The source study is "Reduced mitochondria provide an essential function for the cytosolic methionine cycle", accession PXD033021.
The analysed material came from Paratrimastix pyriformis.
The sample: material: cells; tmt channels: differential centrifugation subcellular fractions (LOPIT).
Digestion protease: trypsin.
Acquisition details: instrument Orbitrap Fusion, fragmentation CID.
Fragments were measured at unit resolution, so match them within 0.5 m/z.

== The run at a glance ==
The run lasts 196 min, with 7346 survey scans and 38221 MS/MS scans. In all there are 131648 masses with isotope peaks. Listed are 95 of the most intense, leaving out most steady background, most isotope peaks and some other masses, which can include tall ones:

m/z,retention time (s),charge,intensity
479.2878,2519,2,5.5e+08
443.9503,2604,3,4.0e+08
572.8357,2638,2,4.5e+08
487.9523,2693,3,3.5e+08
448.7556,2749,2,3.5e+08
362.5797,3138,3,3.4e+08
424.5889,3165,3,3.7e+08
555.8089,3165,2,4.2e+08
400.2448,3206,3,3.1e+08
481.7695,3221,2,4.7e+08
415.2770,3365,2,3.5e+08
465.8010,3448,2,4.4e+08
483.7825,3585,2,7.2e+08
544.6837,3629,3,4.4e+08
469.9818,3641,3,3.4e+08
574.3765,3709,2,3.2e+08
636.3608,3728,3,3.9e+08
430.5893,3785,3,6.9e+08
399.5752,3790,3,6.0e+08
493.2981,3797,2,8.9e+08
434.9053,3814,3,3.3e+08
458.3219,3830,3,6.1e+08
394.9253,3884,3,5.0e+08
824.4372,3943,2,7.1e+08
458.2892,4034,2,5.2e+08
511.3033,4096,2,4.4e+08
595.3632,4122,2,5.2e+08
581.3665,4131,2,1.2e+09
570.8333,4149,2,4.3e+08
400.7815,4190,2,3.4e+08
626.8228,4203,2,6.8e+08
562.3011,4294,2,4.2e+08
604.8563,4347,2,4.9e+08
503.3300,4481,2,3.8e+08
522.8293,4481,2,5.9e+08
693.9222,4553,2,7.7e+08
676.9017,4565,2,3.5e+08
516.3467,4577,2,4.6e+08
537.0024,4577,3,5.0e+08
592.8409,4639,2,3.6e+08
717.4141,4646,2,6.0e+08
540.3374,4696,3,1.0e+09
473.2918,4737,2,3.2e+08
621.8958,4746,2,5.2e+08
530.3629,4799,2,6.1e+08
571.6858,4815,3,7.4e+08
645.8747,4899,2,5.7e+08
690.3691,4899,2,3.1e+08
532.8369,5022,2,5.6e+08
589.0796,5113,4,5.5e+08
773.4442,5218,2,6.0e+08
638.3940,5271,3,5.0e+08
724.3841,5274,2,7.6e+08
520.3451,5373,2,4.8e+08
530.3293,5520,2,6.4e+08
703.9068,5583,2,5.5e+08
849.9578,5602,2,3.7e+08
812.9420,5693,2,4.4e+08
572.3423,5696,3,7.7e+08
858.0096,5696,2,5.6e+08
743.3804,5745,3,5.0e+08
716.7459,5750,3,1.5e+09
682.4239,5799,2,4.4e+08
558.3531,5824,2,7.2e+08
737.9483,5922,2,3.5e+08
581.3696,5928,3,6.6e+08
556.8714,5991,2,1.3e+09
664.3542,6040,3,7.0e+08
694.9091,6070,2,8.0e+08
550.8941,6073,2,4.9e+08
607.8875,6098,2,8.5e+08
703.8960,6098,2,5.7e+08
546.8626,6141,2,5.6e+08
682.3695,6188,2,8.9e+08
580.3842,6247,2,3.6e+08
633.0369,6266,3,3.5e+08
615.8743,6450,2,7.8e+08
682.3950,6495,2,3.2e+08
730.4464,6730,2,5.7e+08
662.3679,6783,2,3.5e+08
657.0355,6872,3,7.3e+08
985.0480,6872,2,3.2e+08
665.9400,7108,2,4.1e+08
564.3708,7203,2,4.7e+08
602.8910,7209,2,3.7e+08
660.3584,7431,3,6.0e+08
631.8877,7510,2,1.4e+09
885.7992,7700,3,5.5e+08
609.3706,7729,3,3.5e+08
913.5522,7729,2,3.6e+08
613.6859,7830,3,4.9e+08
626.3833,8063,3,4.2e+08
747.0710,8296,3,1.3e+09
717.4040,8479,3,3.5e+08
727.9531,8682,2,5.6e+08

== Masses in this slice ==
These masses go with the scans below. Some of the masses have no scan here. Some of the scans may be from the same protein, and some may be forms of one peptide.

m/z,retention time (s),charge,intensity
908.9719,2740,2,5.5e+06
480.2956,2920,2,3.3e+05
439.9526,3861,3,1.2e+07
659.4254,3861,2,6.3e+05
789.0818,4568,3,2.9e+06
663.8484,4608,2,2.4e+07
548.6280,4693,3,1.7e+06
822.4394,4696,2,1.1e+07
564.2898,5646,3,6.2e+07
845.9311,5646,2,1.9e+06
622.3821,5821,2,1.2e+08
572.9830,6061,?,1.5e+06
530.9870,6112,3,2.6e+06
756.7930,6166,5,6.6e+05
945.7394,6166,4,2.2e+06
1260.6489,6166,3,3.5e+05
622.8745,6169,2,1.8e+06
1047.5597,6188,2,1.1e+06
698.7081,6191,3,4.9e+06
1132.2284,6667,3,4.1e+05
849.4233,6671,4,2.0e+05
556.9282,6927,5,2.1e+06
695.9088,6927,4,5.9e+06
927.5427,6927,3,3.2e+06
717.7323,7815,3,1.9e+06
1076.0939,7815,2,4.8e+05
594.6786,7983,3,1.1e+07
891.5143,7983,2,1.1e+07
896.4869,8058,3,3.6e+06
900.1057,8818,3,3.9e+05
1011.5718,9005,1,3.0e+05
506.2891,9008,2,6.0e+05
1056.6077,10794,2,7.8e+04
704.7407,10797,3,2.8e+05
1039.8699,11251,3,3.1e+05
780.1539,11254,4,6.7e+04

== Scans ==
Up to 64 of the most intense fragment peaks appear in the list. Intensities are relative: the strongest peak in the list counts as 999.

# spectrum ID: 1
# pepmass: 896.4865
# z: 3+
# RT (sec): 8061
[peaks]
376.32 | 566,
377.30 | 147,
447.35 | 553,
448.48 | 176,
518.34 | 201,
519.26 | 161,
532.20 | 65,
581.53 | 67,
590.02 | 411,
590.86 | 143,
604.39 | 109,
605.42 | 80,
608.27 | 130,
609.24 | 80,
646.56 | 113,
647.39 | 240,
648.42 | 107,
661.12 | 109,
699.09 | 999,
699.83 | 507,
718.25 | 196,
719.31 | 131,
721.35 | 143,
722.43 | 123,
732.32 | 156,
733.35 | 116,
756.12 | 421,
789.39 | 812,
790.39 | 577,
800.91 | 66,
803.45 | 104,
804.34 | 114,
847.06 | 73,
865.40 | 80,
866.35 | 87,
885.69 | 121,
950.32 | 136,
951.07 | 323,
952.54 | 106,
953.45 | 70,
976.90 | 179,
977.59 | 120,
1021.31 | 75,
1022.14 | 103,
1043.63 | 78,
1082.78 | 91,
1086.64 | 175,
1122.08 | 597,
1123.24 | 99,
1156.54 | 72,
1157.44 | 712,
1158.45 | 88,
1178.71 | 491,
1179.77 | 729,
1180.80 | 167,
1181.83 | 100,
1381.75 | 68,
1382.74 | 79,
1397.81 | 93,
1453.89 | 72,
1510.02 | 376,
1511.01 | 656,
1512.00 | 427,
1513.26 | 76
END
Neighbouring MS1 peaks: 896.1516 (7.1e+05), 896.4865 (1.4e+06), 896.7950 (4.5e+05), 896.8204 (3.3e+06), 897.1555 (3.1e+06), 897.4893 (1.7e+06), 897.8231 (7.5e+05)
Annotation: 376.32 y1; 447.35 y2; 518.34 y3; 647.39 y4; 865.40 y6; 952.54 y7; 1178.71 y9; 590.02 y9²⁺; 646.56 y10²⁺; 803.45 y13²⁺; 950.32 y16²⁺; 604.39 b4; 789.39 b6; 1082.78 b9; 699.09 b12²⁺; 804.34 b14²⁺; 1021.31 b18²⁺; 448.48 y2 iso1; 648.42 y4 iso1; 953.45 y7 iso1
First choice: [TMT6plex]-FGAVGQPPVDQALPESFAEAAK[TMT6plex], probability 99%
From: Nuclear protein localization protein 4 (PAPYR_5351, A0ABQ8UJ45)

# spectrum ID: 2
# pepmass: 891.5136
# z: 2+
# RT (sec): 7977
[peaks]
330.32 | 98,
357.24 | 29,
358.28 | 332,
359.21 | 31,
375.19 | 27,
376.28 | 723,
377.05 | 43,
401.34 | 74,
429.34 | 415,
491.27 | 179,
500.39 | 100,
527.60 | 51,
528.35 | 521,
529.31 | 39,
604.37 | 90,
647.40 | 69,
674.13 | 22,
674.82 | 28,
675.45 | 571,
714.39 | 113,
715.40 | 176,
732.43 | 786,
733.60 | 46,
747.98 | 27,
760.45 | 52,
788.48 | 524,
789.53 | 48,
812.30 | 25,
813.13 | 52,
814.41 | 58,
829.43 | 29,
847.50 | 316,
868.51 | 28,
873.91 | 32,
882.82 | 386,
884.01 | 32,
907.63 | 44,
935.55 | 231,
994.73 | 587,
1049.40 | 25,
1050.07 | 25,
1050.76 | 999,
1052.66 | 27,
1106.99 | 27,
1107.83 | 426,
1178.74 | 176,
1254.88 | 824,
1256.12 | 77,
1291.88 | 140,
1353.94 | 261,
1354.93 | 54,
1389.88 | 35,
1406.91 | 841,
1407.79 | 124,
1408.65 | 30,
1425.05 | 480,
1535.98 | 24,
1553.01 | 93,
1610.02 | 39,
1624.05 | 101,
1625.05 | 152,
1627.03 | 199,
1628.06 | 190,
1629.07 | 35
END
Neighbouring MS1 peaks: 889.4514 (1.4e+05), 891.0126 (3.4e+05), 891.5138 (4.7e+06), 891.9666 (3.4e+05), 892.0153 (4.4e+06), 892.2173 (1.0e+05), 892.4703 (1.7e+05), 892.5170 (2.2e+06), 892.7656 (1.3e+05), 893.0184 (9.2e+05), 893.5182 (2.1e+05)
Annotation: 376.28 y1; 491.27 y2; 604.37 y3; 732.43 y4; 847.50 y5; 994.73 y6; 1107.83 y7; 1254.88 y8; 1353.94 y9; 1425.05 y10; 358.28 b1; 429.34 b2; 528.35 b3; 675.45 b4; 788.48 b5; 935.55 b6; 1050.76 b7; 1178.74 b8; 1291.88 b9; 1406.91 b10; 714.39 y4-H2O; 715.40 y4-NH3; 829.43 y5-H2O; 1389.88 b10-NH3; 330.32 a1; 401.34 a2; 500.39 a3; 647.40 a4; 907.63 a6; 882.82 precursor-H2O²⁺; 359.21 b1 iso1; 529.31 b3 iso1; 733.60 y4 iso1; 789.53 b5 iso1; 1354.93 y9 iso1; 1407.79 b10 iso1
First choice: [TMT6plex]-QAVFLFDQLDK[TMT6plex], probability 99%
From: Nucleolar protein 56 (PAPYR_10545, A0ABQ8UBD6)

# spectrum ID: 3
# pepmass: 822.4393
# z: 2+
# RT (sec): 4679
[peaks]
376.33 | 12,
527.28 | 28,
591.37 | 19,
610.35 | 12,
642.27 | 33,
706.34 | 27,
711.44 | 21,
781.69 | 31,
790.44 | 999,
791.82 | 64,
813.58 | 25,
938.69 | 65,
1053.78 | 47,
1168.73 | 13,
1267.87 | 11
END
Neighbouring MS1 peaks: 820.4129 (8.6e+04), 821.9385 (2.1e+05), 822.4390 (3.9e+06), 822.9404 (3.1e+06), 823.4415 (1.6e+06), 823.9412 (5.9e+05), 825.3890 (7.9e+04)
Annotation: 376.33 y1; 610.35 y3; 711.44 y4; 938.69 y6; 1053.78 y7; 527.28 y7²⁺; 1168.73 y8; 591.37 b3; 706.34 b4; 813.58 precursor-H2O²⁺
First choice: [TMT6plex]-M[Oxidation]VDDNITYAK[TMT6plex], probability 90%
From: Nucleolar protein 56 (PAPYR_10545, A0ABQ8UBD6)

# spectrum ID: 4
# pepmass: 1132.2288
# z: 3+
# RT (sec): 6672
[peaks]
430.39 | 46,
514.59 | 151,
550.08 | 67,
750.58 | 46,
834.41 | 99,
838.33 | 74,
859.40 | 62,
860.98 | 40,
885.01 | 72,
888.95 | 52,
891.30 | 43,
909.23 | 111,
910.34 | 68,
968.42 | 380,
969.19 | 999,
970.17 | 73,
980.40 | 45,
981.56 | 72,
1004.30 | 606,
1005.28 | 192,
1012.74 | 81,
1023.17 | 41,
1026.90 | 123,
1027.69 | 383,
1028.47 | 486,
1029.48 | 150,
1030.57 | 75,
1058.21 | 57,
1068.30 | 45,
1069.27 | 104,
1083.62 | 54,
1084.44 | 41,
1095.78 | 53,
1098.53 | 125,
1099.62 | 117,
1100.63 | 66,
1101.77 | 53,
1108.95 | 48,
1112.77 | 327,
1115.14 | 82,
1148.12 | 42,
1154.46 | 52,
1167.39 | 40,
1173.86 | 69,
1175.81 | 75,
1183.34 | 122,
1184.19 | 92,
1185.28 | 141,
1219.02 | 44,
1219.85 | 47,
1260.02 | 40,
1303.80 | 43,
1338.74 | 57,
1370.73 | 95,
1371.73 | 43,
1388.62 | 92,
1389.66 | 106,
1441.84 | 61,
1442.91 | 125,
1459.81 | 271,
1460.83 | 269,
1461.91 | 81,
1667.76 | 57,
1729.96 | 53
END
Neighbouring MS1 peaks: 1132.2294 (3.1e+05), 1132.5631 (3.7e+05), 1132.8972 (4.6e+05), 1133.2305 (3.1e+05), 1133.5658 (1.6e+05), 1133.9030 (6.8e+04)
Annotation: 859.40 y6; 430.39 y6²⁺; 1027.69 y8; 514.59 y8²⁺; 1098.53 y9; 550.08 y9²⁺; 834.41 y15²⁺; 968.42 y18²⁺; 1004.30 y19²⁺; 1183.34 y23²⁺; 1388.62 b15; 1459.81 b16; 1083.62 b12-H2O; 1370.73 b15-H2O; 1441.84 b16-H2O; 1175.81 b26-H2O²⁺; 1084.44 b12-H2O iso1; 1371.73 b15-H2O iso1; 1460.83 b16 iso1
First choice: ATASTDEVLAAAASEAPATPAAEEAAPAPAEGEK[TMT6plex], probability 90%
From: Nucleolar protein 56 (PAPYR_10545, A0ABQ8UBD6)

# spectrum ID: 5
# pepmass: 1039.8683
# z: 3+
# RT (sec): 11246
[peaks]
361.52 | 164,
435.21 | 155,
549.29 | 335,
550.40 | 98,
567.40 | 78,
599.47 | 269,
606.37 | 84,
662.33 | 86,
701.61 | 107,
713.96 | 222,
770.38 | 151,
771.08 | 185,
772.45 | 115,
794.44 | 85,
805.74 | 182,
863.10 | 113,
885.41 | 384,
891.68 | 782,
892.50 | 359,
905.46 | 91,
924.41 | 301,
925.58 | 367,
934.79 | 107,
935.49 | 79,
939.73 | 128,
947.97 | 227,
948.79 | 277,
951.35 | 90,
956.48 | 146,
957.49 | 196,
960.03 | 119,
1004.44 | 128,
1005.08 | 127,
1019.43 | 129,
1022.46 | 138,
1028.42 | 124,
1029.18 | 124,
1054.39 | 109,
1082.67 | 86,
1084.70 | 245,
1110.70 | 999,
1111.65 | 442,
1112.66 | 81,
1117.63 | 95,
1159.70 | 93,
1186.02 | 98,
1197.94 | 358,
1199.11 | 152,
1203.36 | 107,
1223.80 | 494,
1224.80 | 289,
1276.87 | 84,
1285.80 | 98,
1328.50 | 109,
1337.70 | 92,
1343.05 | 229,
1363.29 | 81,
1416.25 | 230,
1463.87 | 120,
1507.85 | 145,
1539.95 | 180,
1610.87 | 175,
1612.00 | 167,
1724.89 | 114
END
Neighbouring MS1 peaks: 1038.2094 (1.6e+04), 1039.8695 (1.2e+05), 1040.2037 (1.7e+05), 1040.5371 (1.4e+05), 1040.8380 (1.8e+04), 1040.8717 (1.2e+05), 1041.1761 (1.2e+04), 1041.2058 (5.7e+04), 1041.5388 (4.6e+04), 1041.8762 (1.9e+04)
Annotation: 435.21 y3; 549.29 y4; 662.33 y5; 924.41 y7; 1110.70 y9; 1223.80 y10; 1507.85 y13; 361.52 b1; 701.61 b4; 772.45 b5; 885.41 b6; 956.48 b7; 1084.70 b8; 1197.94 b9; 1539.95 b12; 1610.87 b13; 1724.89 b14; 863.10 b14²⁺; 891.68 b15²⁺; 550.40 y4 iso1; 1111.65 y9 iso1; 1199.11 b9 iso1; 1224.80 y10 iso1; 1612.00 b13 iso1
First choice: [TMT6plex]-MPENALAQINDLANGILGEDM[Oxidation]INFLR, probability 99%
From: Nucleolar protein 56 (PAPYR_10545, A0ABQ8UBD6)

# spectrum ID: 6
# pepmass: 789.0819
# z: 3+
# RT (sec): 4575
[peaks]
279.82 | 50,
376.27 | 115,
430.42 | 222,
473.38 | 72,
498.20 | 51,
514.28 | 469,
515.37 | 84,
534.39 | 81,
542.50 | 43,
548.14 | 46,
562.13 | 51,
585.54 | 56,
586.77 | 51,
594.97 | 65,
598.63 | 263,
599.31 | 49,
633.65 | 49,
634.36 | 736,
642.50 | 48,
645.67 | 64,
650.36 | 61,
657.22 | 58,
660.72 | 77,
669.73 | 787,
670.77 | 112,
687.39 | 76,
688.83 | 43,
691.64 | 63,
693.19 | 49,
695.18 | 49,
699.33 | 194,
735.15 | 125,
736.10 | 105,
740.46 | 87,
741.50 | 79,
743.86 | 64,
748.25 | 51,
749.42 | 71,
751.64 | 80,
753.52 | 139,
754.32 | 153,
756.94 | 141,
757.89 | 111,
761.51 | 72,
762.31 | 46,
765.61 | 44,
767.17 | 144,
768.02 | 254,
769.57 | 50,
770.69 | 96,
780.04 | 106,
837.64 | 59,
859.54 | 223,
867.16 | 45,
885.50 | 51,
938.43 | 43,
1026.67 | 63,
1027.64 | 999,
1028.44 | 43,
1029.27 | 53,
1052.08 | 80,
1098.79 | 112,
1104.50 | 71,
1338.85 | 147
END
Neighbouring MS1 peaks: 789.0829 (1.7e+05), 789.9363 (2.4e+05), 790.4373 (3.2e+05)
Compared with scan 4, the neutral mass is about 1029.44 Da lighter. Shared peaks include that scan's y6, y8, y8²⁺ and y9. Shifted by that mass: that scan's b16 to 430.42 (b2 here).
Annotation: 376.27 y1; 691.64 y4; 859.54 y6; 1027.64 y8; 514.28 y8²⁺; 1098.79 y9; 585.54 y10²⁺; 430.42 b2; 699.33 b5; 534.39 b9²⁺; 634.36 b11²⁺; 1338.85 b12; 669.73 b12²⁺; 754.32 b14²⁺; 598.63 b4 or b10²⁺
First choice: [TMT6plex]-EAPATPAAEEAAPAPAEGEK[TMT6plex], probability 99%
From: Nucleolar protein 56 (PAPYR_10545, A0ABQ8UBD6)

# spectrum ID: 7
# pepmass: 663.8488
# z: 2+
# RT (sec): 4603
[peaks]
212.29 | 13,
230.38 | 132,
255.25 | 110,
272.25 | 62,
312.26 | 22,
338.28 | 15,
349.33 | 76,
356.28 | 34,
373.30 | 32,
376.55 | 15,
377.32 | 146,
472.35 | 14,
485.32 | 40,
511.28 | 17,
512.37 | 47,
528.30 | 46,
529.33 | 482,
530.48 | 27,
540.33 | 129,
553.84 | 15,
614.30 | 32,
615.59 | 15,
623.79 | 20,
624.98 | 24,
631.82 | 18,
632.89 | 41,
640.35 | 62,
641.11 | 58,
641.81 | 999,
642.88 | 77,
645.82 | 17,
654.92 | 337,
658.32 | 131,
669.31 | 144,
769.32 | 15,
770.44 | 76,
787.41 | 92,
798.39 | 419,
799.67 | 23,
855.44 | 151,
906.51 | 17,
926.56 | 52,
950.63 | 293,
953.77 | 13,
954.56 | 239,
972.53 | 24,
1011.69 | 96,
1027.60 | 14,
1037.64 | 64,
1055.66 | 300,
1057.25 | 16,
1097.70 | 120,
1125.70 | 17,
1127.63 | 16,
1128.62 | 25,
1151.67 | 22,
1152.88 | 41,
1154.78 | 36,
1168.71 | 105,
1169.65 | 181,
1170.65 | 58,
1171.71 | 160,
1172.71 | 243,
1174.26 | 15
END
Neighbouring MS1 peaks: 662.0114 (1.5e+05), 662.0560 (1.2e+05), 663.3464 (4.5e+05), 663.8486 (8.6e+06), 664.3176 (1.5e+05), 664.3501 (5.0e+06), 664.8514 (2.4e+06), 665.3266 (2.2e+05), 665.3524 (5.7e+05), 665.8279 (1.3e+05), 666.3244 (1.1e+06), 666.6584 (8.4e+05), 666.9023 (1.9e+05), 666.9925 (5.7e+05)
Annotation: 272.25 y2; 373.30 y3; 529.33 y5; 658.32 y6; 787.41 y7; 950.63 y8; 377.32 b1; 540.33 b2; 669.31 b3; 798.39 b4; 855.44 b5; 954.56 b6; 1055.66 b7; 255.25 y2-NH3; 356.28 y3-NH3; 640.35 y6-H2O; 1037.64 b7-H2O; 349.33 a1; 926.56 a6; 654.92 precursor-H2O²⁺; 530.48 y5 iso1
First choice: [TMT6plex]-FYEEGVTPR, probability 99%
From: Nucleolar protein 56 (PAPYR_10545, A0ABQ8UBD6)

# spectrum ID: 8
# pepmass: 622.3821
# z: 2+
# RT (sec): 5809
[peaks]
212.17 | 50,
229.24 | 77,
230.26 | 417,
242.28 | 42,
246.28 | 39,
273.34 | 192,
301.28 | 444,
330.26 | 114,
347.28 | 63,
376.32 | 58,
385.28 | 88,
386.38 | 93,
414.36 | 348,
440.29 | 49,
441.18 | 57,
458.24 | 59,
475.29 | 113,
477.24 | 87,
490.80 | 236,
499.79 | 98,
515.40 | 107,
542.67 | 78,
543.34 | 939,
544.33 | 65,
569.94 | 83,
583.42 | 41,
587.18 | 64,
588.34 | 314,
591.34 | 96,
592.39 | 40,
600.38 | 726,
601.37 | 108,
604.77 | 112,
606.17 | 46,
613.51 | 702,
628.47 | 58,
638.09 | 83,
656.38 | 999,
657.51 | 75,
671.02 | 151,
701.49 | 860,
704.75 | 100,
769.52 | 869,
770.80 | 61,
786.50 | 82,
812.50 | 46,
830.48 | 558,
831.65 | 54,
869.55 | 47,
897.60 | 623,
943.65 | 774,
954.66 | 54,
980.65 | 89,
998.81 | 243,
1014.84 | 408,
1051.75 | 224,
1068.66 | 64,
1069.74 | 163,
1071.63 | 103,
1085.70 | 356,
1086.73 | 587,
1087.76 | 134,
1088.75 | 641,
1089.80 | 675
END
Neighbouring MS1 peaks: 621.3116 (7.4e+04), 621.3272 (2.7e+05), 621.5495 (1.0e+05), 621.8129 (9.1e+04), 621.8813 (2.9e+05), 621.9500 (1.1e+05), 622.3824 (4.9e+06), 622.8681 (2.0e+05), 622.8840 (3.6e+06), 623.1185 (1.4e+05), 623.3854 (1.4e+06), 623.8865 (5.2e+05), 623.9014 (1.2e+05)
Annotation: 246.28 y2; 347.28 y3; 475.29 y4; 588.34 y5; 701.49 y6; 830.48 y7; 943.65 y8; 301.28 b1; 414.36 b2; 543.34 b3; 656.38 b4; 769.52 b5; 897.60 b6; 1069.74 b8; 330.26 y3-NH3; 458.24 y4-NH3; 812.50 y7-H2O; 980.65 b7-H2O; 1051.75 b8-H2O; 273.34 a1; 386.38 a2; 515.40 a3; 628.47 a4; 869.55 a6; 613.51 precursor-H2O²⁺; 544.33 b3 iso1; 657.51 b4 iso1; 831.65 y7 iso1
First choice: [TMT6plex]-ALEILQTAR, probability 99%
From: Nucleolar protein 56 (PAPYR_10545, A0ABQ8UBD6)

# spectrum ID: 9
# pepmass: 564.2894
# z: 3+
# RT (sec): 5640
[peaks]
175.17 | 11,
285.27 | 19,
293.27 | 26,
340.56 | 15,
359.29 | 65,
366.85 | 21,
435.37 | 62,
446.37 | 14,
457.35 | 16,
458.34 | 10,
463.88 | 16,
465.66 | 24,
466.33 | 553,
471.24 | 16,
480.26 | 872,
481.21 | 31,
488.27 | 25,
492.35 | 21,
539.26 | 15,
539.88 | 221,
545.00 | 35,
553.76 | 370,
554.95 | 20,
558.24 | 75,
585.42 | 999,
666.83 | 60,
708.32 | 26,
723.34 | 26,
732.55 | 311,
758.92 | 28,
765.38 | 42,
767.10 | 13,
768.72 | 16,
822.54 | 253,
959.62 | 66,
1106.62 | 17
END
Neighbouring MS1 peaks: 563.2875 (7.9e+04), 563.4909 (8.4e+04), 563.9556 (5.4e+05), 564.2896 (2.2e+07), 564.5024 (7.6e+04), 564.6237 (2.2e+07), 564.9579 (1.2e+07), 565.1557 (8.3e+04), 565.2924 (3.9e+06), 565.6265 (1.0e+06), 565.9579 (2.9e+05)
Annotation: 488.27 y4; 585.42 y5; 293.27 y5²⁺; 732.55 y6; 366.85 y6²⁺; 435.37 y7²⁺; 492.35 y9²⁺; 708.32 b3; 765.38 b4; 822.54 b5; 959.62 b6; 480.26 b6²⁺; 1106.62 b7; 553.76 b7²⁺; 723.34 b10²⁺; 758.92 b11²⁺; 545.00 b7-H2O²⁺
First choice: [TMT6plex]-EWYGGHFPELAR, probability 99%
From: Nucleolar protein 56 (PAPYR_10545, A0ABQ8UBD6)

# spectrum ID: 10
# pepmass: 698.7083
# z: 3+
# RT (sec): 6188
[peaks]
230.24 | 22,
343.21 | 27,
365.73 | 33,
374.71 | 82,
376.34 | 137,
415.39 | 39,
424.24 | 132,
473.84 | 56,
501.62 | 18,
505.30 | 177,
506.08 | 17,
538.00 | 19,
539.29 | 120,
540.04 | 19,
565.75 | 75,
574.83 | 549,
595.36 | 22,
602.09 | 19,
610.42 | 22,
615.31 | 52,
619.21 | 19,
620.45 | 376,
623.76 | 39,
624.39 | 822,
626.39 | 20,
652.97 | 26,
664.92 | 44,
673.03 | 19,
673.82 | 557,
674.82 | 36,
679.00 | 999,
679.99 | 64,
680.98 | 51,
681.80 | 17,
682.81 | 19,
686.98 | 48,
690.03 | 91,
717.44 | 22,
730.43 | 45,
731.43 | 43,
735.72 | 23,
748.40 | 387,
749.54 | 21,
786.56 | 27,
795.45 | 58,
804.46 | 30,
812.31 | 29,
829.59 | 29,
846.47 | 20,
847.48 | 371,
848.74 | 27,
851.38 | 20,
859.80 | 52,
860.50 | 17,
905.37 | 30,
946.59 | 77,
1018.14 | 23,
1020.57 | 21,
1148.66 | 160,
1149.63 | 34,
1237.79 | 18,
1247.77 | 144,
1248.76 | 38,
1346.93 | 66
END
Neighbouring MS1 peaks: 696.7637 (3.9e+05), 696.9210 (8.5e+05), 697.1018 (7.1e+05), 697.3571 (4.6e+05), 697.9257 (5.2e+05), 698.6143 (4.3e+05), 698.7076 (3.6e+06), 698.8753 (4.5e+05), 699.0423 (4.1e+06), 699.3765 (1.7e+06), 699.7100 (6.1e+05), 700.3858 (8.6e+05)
Annotation: 376.34 y1; 505.30 y2; 620.45 y3; 748.40 y4; 374.71 y4²⁺; 847.48 y5; 424.24 y5²⁺; 946.59 y6; 473.84 y6²⁺; 595.36 y9²⁺; 343.21 b1; 804.46 b5; 905.37 b6; 1020.57 b7; 539.29 b8²⁺; 1148.66 b9; 574.83 b9²⁺; 1247.77 b10; 624.39 b10²⁺; 1346.93 b11; 673.82 b11²⁺; 795.45 b13²⁺; 730.43 y4-H2O; 829.59 y5-H2O; 664.92 b11-H2O²⁺; 749.54 y4 iso1; 1149.63 b9 iso1; 1248.76 b10 iso1
First choice: [TMT6plex]-LFEANTDGAVVQDEK[TMT6plex], probability 99%
From: Nucleolar protein 56 (PAPYR_10545, A0ABQ8UBD6)

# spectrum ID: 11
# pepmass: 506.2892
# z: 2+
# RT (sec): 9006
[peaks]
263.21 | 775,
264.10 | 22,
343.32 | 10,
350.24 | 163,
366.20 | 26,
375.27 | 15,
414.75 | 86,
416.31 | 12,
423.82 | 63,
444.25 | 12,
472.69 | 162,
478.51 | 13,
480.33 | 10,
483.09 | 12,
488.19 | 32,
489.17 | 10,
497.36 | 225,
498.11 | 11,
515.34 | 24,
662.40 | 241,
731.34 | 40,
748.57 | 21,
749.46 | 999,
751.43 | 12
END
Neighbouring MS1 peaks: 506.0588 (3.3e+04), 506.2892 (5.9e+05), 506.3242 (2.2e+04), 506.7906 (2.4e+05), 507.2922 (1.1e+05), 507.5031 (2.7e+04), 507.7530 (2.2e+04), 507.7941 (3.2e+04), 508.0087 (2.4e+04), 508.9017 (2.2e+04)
Annotation: 263.21 y2; 350.24 y3; 343.32 b1; 515.34 b3; 662.40 b4; 749.46 b5; 731.34 b5-H2O; 416.31 a2
First choice: [TMT6plex]-LTAFSPF, probability 99%
From: Nucleolar protein 56 (PAPYR_10545, A0ABQ8UBD6)

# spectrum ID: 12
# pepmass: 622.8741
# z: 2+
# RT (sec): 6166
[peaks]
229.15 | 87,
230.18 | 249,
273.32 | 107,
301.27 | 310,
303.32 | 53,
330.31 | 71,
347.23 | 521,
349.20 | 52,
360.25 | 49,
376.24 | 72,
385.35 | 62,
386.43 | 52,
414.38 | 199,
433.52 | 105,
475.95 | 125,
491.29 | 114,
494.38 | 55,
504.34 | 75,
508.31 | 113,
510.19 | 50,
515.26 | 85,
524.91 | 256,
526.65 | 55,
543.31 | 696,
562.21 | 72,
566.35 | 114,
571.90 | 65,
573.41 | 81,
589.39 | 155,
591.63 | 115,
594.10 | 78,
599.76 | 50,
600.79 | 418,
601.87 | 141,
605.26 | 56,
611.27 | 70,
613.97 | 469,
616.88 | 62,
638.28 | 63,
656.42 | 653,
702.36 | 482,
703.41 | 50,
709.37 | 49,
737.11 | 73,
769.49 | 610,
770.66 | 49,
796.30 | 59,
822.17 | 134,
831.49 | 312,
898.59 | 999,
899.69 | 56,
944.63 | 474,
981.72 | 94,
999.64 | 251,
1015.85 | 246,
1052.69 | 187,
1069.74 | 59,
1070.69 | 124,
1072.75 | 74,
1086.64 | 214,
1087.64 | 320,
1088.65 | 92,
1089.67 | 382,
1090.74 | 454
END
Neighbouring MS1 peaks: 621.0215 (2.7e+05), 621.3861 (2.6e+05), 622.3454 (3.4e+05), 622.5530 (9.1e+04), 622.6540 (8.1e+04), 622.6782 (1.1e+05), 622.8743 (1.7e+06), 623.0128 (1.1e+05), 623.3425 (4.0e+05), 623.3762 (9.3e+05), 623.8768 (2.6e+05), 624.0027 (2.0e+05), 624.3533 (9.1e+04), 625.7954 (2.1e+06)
Against scan 8, this peptide measures about 0.98 Da heavier. The peaks in common include that scan's b1, b2, b3, b4, b5 and y3.
Annotation: 347.23 y3; 589.39 y5; 702.36 y6; 831.49 y7; 944.63 y8; 301.27 b1; 414.38 b2; 543.31 b3; 656.42 b4; 769.49 b5; 898.59 b6; 999.64 b7; 1070.69 b8; 229.15 y2-NH3; 330.31 y3-NH3; 1052.69 b8-H2O; 273.32 a1; 515.26 a3; 613.97 precursor-H2O²⁺; 703.41 y6 iso1; 770.66 b5 iso1; 899.69 b6 iso1
First choice: [TMT6plex]-ALEILQ[Deamidated]TAR, probability 99%
From: Nucleolar protein 56 (PAPYR_10545, A0ABQ8UBD6)

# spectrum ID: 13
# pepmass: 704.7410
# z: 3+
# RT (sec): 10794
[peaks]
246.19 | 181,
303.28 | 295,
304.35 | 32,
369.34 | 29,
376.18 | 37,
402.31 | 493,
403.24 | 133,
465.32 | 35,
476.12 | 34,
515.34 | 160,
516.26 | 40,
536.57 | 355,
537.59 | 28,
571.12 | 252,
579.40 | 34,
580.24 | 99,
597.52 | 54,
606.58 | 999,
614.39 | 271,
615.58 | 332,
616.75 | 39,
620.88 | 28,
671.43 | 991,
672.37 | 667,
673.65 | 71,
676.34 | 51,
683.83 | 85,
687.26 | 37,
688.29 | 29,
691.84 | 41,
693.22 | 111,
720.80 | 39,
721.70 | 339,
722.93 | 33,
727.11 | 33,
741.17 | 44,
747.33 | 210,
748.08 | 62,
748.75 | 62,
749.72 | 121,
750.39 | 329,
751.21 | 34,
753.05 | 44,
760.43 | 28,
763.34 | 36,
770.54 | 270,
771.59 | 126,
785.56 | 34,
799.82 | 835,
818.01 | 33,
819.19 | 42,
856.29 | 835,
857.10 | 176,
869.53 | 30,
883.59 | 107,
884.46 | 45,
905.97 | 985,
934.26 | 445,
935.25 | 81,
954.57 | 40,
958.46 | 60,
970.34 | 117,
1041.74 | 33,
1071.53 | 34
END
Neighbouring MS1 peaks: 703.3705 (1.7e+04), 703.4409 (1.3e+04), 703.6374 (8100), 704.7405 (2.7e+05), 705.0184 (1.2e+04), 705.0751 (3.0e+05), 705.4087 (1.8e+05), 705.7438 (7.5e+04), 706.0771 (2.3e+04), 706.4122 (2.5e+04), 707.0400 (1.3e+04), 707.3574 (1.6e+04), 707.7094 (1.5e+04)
Annotation: 246.19 y2; 303.28 y3; 402.31 y4; 515.34 y5; 614.39 y6; 671.43 y7; 770.54 y8; 883.59 y9; 954.57 y10; 1041.74 y11; 683.83 y14²⁺; 819.19 y17²⁺; 676.34 b4; 747.33 b5; 958.46 b7; 1071.53 b8; 580.24 b9²⁺; 615.58 b10²⁺; 721.70 b12²⁺; 750.39 b13²⁺; 799.82 b14²⁺; 856.29 b15²⁺; 905.97 b16²⁺; 934.26 b17²⁺; 606.58 b10-H2O²⁺; 403.24 y4 iso1; 516.26 y5 iso1; 771.59 y8 iso1; 884.46 y9 iso1
First choice: [TMT6plex]-MN[Deamidated]TVAPNLSALVGVLVGAR, probability 95%
From: Nucleolar protein 56 (PAPYR_10545, A0ABQ8UBD6)

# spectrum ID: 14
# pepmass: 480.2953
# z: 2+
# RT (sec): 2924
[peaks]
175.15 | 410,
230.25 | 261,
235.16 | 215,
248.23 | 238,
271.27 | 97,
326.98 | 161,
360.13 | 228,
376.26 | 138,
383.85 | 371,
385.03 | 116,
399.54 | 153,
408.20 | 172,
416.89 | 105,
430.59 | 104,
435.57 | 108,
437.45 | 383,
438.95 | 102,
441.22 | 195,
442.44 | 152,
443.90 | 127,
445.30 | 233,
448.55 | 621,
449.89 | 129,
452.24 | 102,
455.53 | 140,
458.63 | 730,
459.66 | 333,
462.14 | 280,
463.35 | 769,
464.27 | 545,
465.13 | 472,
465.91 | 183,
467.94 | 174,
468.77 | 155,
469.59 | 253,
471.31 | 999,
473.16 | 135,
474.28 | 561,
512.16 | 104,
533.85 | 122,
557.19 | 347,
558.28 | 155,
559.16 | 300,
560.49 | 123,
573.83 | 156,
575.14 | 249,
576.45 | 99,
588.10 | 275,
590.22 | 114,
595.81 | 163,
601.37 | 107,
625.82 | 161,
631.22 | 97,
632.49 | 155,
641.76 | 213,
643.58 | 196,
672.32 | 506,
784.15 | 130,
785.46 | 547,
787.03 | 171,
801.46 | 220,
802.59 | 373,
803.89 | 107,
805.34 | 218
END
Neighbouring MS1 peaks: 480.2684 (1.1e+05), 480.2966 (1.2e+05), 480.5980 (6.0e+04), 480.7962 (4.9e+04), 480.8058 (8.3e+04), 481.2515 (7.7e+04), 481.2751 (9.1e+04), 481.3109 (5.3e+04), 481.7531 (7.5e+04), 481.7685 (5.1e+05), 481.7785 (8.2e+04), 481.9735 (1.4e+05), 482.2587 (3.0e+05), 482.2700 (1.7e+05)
Annotation: none made
First choice: no confident match

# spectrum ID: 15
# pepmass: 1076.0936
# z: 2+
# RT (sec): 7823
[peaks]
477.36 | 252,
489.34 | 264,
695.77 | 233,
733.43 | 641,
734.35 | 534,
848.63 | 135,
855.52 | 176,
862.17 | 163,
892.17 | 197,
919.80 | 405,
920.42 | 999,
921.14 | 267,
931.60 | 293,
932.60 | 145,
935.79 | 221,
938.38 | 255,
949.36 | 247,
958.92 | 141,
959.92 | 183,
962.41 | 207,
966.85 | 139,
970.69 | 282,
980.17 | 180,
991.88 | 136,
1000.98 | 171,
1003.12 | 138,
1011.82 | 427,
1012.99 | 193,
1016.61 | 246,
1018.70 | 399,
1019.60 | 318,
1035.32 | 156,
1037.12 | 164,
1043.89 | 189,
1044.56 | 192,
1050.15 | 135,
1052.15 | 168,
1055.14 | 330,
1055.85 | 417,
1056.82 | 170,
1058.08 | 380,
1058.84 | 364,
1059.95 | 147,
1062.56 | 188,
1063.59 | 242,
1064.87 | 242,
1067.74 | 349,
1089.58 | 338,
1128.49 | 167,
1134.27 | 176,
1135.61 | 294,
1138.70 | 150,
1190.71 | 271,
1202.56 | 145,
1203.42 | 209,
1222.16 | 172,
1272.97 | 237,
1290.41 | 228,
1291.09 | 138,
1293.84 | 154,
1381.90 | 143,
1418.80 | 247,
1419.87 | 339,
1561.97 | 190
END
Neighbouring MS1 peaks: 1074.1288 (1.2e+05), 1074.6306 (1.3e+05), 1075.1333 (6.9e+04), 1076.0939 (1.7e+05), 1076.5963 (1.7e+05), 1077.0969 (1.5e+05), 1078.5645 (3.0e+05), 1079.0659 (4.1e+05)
Annotation: 477.36 y2; 848.63 y5; 1018.70 y7; 1089.58 y8; 1202.56 y9; 1418.80 y11; 733.43 b5; 949.36 b7; 1062.56 b8; 1190.71 b10; 1561.97 b13; 931.60 b7-H2O; 1044.56 b8-H2O; 489.34 a3; 932.60 b7-H2O iso1; 1019.60 y7 iso1
First choice: [TMT6plex]-SSLTDESLAGLEEITK[TMT6plex], probability 99%
From: Nucleolar protein 56 (PAPYR_10545, A0ABQ8UBD6)

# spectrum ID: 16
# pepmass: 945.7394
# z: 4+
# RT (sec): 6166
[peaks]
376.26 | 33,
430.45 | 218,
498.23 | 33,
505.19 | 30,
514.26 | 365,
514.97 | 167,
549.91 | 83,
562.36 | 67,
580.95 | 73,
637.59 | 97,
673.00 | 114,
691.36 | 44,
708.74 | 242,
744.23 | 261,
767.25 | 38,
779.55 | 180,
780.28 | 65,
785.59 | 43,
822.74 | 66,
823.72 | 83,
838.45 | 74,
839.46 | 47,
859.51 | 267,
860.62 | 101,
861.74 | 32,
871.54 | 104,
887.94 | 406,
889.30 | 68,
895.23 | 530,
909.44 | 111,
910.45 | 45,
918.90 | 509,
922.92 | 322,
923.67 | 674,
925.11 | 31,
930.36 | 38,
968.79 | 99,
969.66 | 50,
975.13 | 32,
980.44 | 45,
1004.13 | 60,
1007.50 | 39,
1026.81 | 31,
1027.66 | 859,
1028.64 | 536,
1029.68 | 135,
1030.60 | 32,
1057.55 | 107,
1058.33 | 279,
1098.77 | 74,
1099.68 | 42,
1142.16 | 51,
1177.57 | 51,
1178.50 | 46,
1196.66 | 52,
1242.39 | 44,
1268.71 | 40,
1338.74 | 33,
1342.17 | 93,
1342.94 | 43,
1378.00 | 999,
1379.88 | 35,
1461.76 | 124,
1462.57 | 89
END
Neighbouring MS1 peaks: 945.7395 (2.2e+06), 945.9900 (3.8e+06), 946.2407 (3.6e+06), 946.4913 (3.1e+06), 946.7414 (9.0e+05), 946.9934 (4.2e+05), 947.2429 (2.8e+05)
Relative to scan 4, this peptide measures about 385.26 Da heavier. Shared peaks include that scan's y6, y6²⁺, y8, y8²⁺, y9, y9²⁺, y18²⁺ and y19²⁺.
Annotation: 376.26 y1; 505.19 y2; 562.36 y3; 691.36 y4; 859.51 y6; 430.45 y6²⁺; 930.36 y7; 1027.66 y8; 514.26 y8²⁺; 1098.77 y9; 549.91 y9²⁺; 785.59 y14²⁺; 968.79 y18²⁺; 1004.13 y19²⁺; 580.95 b9²⁺; 637.59 b10²⁺; 673.00 b11²⁺; 708.74 b12²⁺; 779.55 b14²⁺; 887.94 b16²⁺; 922.92 b17²⁺; 1057.55 b20²⁺; 1342.17 b26²⁺; 744.23 b13²⁺ or y5-H2O; 860.62 y6 iso1; 1028.64 y8 iso1; 1099.68 y9 iso1
First choice: [TMT6plex]-RATASTDEVLAAAASEAPATPAAEEAAPAPAEGEK[TMT6plex], probability 99%
From: Nucleolar protein 56 (PAPYR_10545, A0ABQ8UBD6)

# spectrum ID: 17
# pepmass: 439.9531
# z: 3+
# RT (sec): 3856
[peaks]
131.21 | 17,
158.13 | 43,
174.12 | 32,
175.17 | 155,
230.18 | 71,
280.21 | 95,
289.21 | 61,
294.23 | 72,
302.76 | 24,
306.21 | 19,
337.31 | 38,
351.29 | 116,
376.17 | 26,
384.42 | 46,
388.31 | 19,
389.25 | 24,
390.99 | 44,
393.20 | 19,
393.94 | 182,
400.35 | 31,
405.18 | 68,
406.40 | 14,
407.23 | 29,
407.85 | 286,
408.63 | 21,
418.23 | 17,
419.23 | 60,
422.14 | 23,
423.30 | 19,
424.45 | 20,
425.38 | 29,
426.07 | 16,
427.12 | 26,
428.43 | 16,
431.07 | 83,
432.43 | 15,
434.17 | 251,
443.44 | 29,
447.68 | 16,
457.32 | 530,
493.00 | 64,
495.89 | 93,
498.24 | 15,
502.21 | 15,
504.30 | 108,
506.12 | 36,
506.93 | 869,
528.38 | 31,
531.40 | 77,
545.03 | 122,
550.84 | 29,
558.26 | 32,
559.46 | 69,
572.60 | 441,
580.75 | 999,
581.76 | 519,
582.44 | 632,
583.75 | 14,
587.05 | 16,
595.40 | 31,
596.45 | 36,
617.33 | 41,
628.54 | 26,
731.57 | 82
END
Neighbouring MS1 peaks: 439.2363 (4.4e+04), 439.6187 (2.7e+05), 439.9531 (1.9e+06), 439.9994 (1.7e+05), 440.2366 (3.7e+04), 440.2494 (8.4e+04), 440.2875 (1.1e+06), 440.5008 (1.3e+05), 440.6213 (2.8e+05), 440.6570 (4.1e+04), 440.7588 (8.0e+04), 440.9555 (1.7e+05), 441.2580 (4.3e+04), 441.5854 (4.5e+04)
Annotation: 175.17 y1; 405.18 y3; 504.30 y4; 617.33 y5; 731.57 y6; 351.29 b2²⁺; 407.85 b3²⁺; 457.32 b4²⁺; 506.93 b5²⁺; 572.60 b6²⁺; 158.13 y1-NH3; 559.46 a1; 434.17 precursor-H2O³⁺
First choice: [TMT6plex]-K[TMT6plex]NLVVMR, probability 99%
From: Nucleolar protein 56 (PAPYR_10545, A0ABQ8UBD6)

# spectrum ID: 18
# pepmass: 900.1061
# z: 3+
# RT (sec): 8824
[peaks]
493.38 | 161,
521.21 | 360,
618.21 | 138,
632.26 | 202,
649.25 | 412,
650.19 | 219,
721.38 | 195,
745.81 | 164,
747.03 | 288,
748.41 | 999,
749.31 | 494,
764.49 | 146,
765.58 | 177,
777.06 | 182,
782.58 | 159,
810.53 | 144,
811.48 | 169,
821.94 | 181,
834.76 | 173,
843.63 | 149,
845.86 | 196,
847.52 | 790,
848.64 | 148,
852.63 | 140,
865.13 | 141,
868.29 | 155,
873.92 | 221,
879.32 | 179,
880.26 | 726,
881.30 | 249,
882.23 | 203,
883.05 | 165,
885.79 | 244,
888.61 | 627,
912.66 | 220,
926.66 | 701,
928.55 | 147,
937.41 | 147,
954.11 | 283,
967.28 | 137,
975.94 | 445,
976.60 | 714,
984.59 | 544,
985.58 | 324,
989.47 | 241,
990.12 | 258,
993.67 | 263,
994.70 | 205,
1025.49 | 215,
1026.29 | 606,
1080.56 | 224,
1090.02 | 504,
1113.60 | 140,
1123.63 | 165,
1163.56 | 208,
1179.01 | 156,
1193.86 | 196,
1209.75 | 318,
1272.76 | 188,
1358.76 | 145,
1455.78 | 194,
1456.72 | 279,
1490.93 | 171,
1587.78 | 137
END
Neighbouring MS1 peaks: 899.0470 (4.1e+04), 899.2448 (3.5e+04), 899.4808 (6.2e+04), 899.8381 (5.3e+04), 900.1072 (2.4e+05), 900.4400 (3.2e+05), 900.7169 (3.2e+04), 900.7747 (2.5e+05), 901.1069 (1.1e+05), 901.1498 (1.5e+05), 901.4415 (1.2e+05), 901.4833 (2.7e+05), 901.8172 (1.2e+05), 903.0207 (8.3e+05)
Annotation: 521.21 y4; 649.25 y5; 748.41 y6; 847.52 y7; 984.59 y8; 1358.76 y11; 745.81 y12²⁺; 1179.01 y20²⁺; 618.21 b4; 765.58 b5; 880.26 b6; 993.67 b7; 1080.56 b8; 1209.75 b9; 1455.78 b11; 926.66 b14²⁺; 975.94 b15²⁺; 1025.49 b16²⁺; 1090.02 b17²⁺; 632.26 y5-NH3; 650.19 y5 iso1; 749.31 y6 iso1; 848.64 y7 iso1; 881.30 b6 iso1; 985.58 y8 iso1; 994.70 b7 iso1
First choice: [TMT6plex]-ISMGFDLSEMDMQHVVQFAQR, probability 99%
From: Nucleolar protein 56 (PAPYR_10545, A0ABQ8UBD6)

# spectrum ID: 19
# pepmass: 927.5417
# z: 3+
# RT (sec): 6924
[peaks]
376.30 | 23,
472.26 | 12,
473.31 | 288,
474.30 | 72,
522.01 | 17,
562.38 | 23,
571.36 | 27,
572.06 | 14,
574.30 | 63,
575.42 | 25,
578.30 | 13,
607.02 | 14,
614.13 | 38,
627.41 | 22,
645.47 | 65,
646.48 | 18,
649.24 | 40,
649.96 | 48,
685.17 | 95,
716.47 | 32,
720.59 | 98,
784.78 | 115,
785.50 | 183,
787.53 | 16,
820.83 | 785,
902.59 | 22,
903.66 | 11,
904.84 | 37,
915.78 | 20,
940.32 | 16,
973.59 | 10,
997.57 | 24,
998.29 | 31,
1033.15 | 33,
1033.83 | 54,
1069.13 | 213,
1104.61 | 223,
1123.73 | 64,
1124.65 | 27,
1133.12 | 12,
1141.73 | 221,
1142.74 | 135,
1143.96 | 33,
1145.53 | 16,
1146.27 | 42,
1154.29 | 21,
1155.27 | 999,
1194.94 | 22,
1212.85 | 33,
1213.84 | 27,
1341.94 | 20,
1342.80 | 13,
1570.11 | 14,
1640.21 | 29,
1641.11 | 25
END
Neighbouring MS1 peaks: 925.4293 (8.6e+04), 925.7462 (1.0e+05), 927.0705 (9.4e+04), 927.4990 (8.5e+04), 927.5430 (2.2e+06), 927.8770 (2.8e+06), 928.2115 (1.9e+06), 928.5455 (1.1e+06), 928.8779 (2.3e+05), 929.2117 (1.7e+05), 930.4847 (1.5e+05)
Annotation: 376.30 y1; 473.31 y2; 574.30 y3; 645.47 y4; 716.47 y5; 787.53 y6; 902.59 y7; 973.59 y8; 1141.73 y10; 571.36 y10²⁺; 1212.85 y11; 614.13 b8²⁺; 685.17 b10²⁺; 720.59 b11²⁺; 784.78 b12²⁺; 1640.21 b13; 820.83 b13²⁺; 904.84 b15²⁺; 997.57 b17²⁺; 1033.15 b18²⁺; 1104.61 b20²⁺; 627.41 y4-H2O; 1123.73 y10-H2O; 474.30 y2 iso1; 575.42 y3 iso1; 646.48 y4 iso1; 903.66 y7 iso1; 1142.74 y10 iso1; 1213.84 y11 iso1; 1641.11 b13 iso1
First choice: [TMT6plex]-K[TMT6plex]IAEAALAAAAEAPAADAAATPK[TMT6plex], probability 99%
From: Nucleolar protein 56 (PAPYR_10545, A0ABQ8UBD6)

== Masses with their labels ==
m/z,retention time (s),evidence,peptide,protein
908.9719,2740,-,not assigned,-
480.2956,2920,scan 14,not assigned,-
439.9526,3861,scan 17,[TMT6plex]-K[TMT6plex]NLVVMR,Nucleolar protein 56 (A0ABQ8UBD6)
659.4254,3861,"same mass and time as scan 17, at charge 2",[TMT6plex]-K[TMT6plex]NLVVMR,Nucleolar protein 56 (A0ABQ8UBD6)
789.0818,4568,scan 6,[TMT6plex]-EAPATPAAEEAAPAPAEGEK[TMT6plex],Nucleolar protein 56 (A0ABQ8UBD6)
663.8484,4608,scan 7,[TMT6plex]-FYEEGVTPR,Nucleolar protein 56 (A0ABQ8UBD6)
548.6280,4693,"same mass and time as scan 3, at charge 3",[TMT6plex]-M[Oxidation]VDDNITYAK[TMT6plex],Nucleolar protein 56 (A0ABQ8UBD6)
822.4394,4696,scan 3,[TMT6plex]-M[Oxidation]VDDNITYAK[TMT6plex],Nucleolar protein 56 (A0ABQ8UBD6)
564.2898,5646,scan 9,[TMT6plex]-EWYGGHFPELAR,Nucleolar protein 56 (A0ABQ8UBD6)
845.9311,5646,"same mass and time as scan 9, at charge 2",[TMT6plex]-EWYGGHFPELAR,Nucleolar protein 56 (A0ABQ8UBD6)
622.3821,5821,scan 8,[TMT6plex]-ALEILQTAR,Nucleolar protein 56 (A0ABQ8UBD6)
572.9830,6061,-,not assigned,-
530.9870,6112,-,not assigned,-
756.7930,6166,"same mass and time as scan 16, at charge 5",[TMT6plex]-RATASTDEVLAAAASEAPATPAAEEAAPAPAEGEK[TMT6plex],Nucleolar protein 56 (A0ABQ8UBD6)
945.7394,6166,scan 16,[TMT6plex]-RATASTDEVLAAAASEAPATPAAEEAAPAPAEGEK[TMT6plex],Nucleolar protein 56 (A0ABQ8UBD6)
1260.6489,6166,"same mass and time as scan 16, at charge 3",[TMT6plex]-RATASTDEVLAAAASEAPATPAAEEAAPAPAEGEK[TMT6plex],Nucleolar protein 56 (A0ABQ8UBD6)
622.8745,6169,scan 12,[TMT6plex]-ALEILQ[Deamidated]TAR,Nucleolar protein 56 (A0ABQ8UBD6)
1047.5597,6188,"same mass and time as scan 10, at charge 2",[TMT6plex]-LFEANTDGAVVQDEK[TMT6plex],Nucleolar protein 56 (A0ABQ8UBD6)
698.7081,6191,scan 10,[TMT6plex]-LFEANTDGAVVQDEK[TMT6plex],Nucleolar protein 56 (A0ABQ8UBD6)
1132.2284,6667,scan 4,ATASTDEVLAAAASEAPATPAAEEAAPAPAEGEK[TMT6plex],Nucleolar protein 56 (A0ABQ8UBD6)
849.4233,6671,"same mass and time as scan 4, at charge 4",ATASTDEVLAAAASEAPATPAAEEAAPAPAEGEK[TMT6plex],Nucleolar protein 56 (A0ABQ8UBD6)
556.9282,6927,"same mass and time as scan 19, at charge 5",[TMT6plex]-K[TMT6plex]IAEAALAAAAEAPAADAAATPK[TMT6plex],Nucleolar protein 56 (A0ABQ8UBD6)
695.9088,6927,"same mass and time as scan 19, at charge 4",[TMT6plex]-K[TMT6plex]IAEAALAAAAEAPAADAAATPK[TMT6plex],Nucleolar protein 56 (A0ABQ8UBD6)
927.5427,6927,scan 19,[TMT6plex]-K[TMT6plex]IAEAALAAAAEAPAADAAATPK[TMT6plex],Nucleolar protein 56 (A0ABQ8UBD6)
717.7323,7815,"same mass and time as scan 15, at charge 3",[TMT6plex]-SSLTDESLAGLEEITK[TMT6plex],Nucleolar protein 56 (A0ABQ8UBD6)
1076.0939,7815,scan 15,[TMT6plex]-SSLTDESLAGLEEITK[TMT6plex],Nucleolar protein 56 (A0ABQ8UBD6)
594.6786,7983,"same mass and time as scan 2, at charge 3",[TMT6plex]-QAVFLFDQLDK[TMT6plex],Nucleolar protein 56 (A0ABQ8UBD6)
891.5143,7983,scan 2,[TMT6plex]-QAVFLFDQLDK[TMT6plex],Nucleolar protein 56 (A0ABQ8UBD6)
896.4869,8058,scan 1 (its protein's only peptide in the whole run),[TMT6plex]-FGAVGQPPVDQALPESFAEAAK[TMT6plex],Nuclear protein localization protein 4 (A0ABQ8UJ45) (rests on one peptide)
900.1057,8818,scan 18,[TMT6plex]-ISMGFDLSEMDMQHVVQFAQR,Nucleolar protein 56 (A0ABQ8UBD6)
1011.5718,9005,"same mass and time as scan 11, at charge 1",[TMT6plex]-LTAFSPF,Nucleolar protein 56 (A0ABQ8UBD6)
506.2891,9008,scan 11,[TMT6plex]-LTAFSPF,Nucleolar protein 56 (A0ABQ8UBD6)
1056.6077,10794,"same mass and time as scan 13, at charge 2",[TMT6plex]-MN[Deamidated]TVAPNLSALVGVLVGAR,Nucleolar protein 56 (A0ABQ8UBD6)
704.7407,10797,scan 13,[TMT6plex]-MN[Deamidated]TVAPNLSALVGVLVGAR,Nucleolar protein 56 (A0ABQ8UBD6)
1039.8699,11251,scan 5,[TMT6plex]-MPENALAQINDLANGILGEDM[Oxidation]INFLR,Nucleolar protein 56 (A0ABQ8UBD6)
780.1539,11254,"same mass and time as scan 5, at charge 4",[TMT6plex]-MPENALAQINDLANGILGEDM[Oxidation]INFLR,Nucleolar protein 56 (A0ABQ8UBD6)

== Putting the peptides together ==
- Scans 2, 3, 4, 5, 6, 7, 8, 9, 10, 11, 12, 13, 15, 16, 17, 18 and 19: 16 peptides of Nucleolar protein 56 (PAPYR_10545, A0ABQ8UBD6). These scans cover residues 832-846, 860-866, 868-893, 985-995, 1006-1027, 1036-1051, 1056-1085, 1104-1122, 1222-1237, 1242-1264 and 1272-1306 of its 1322 residues.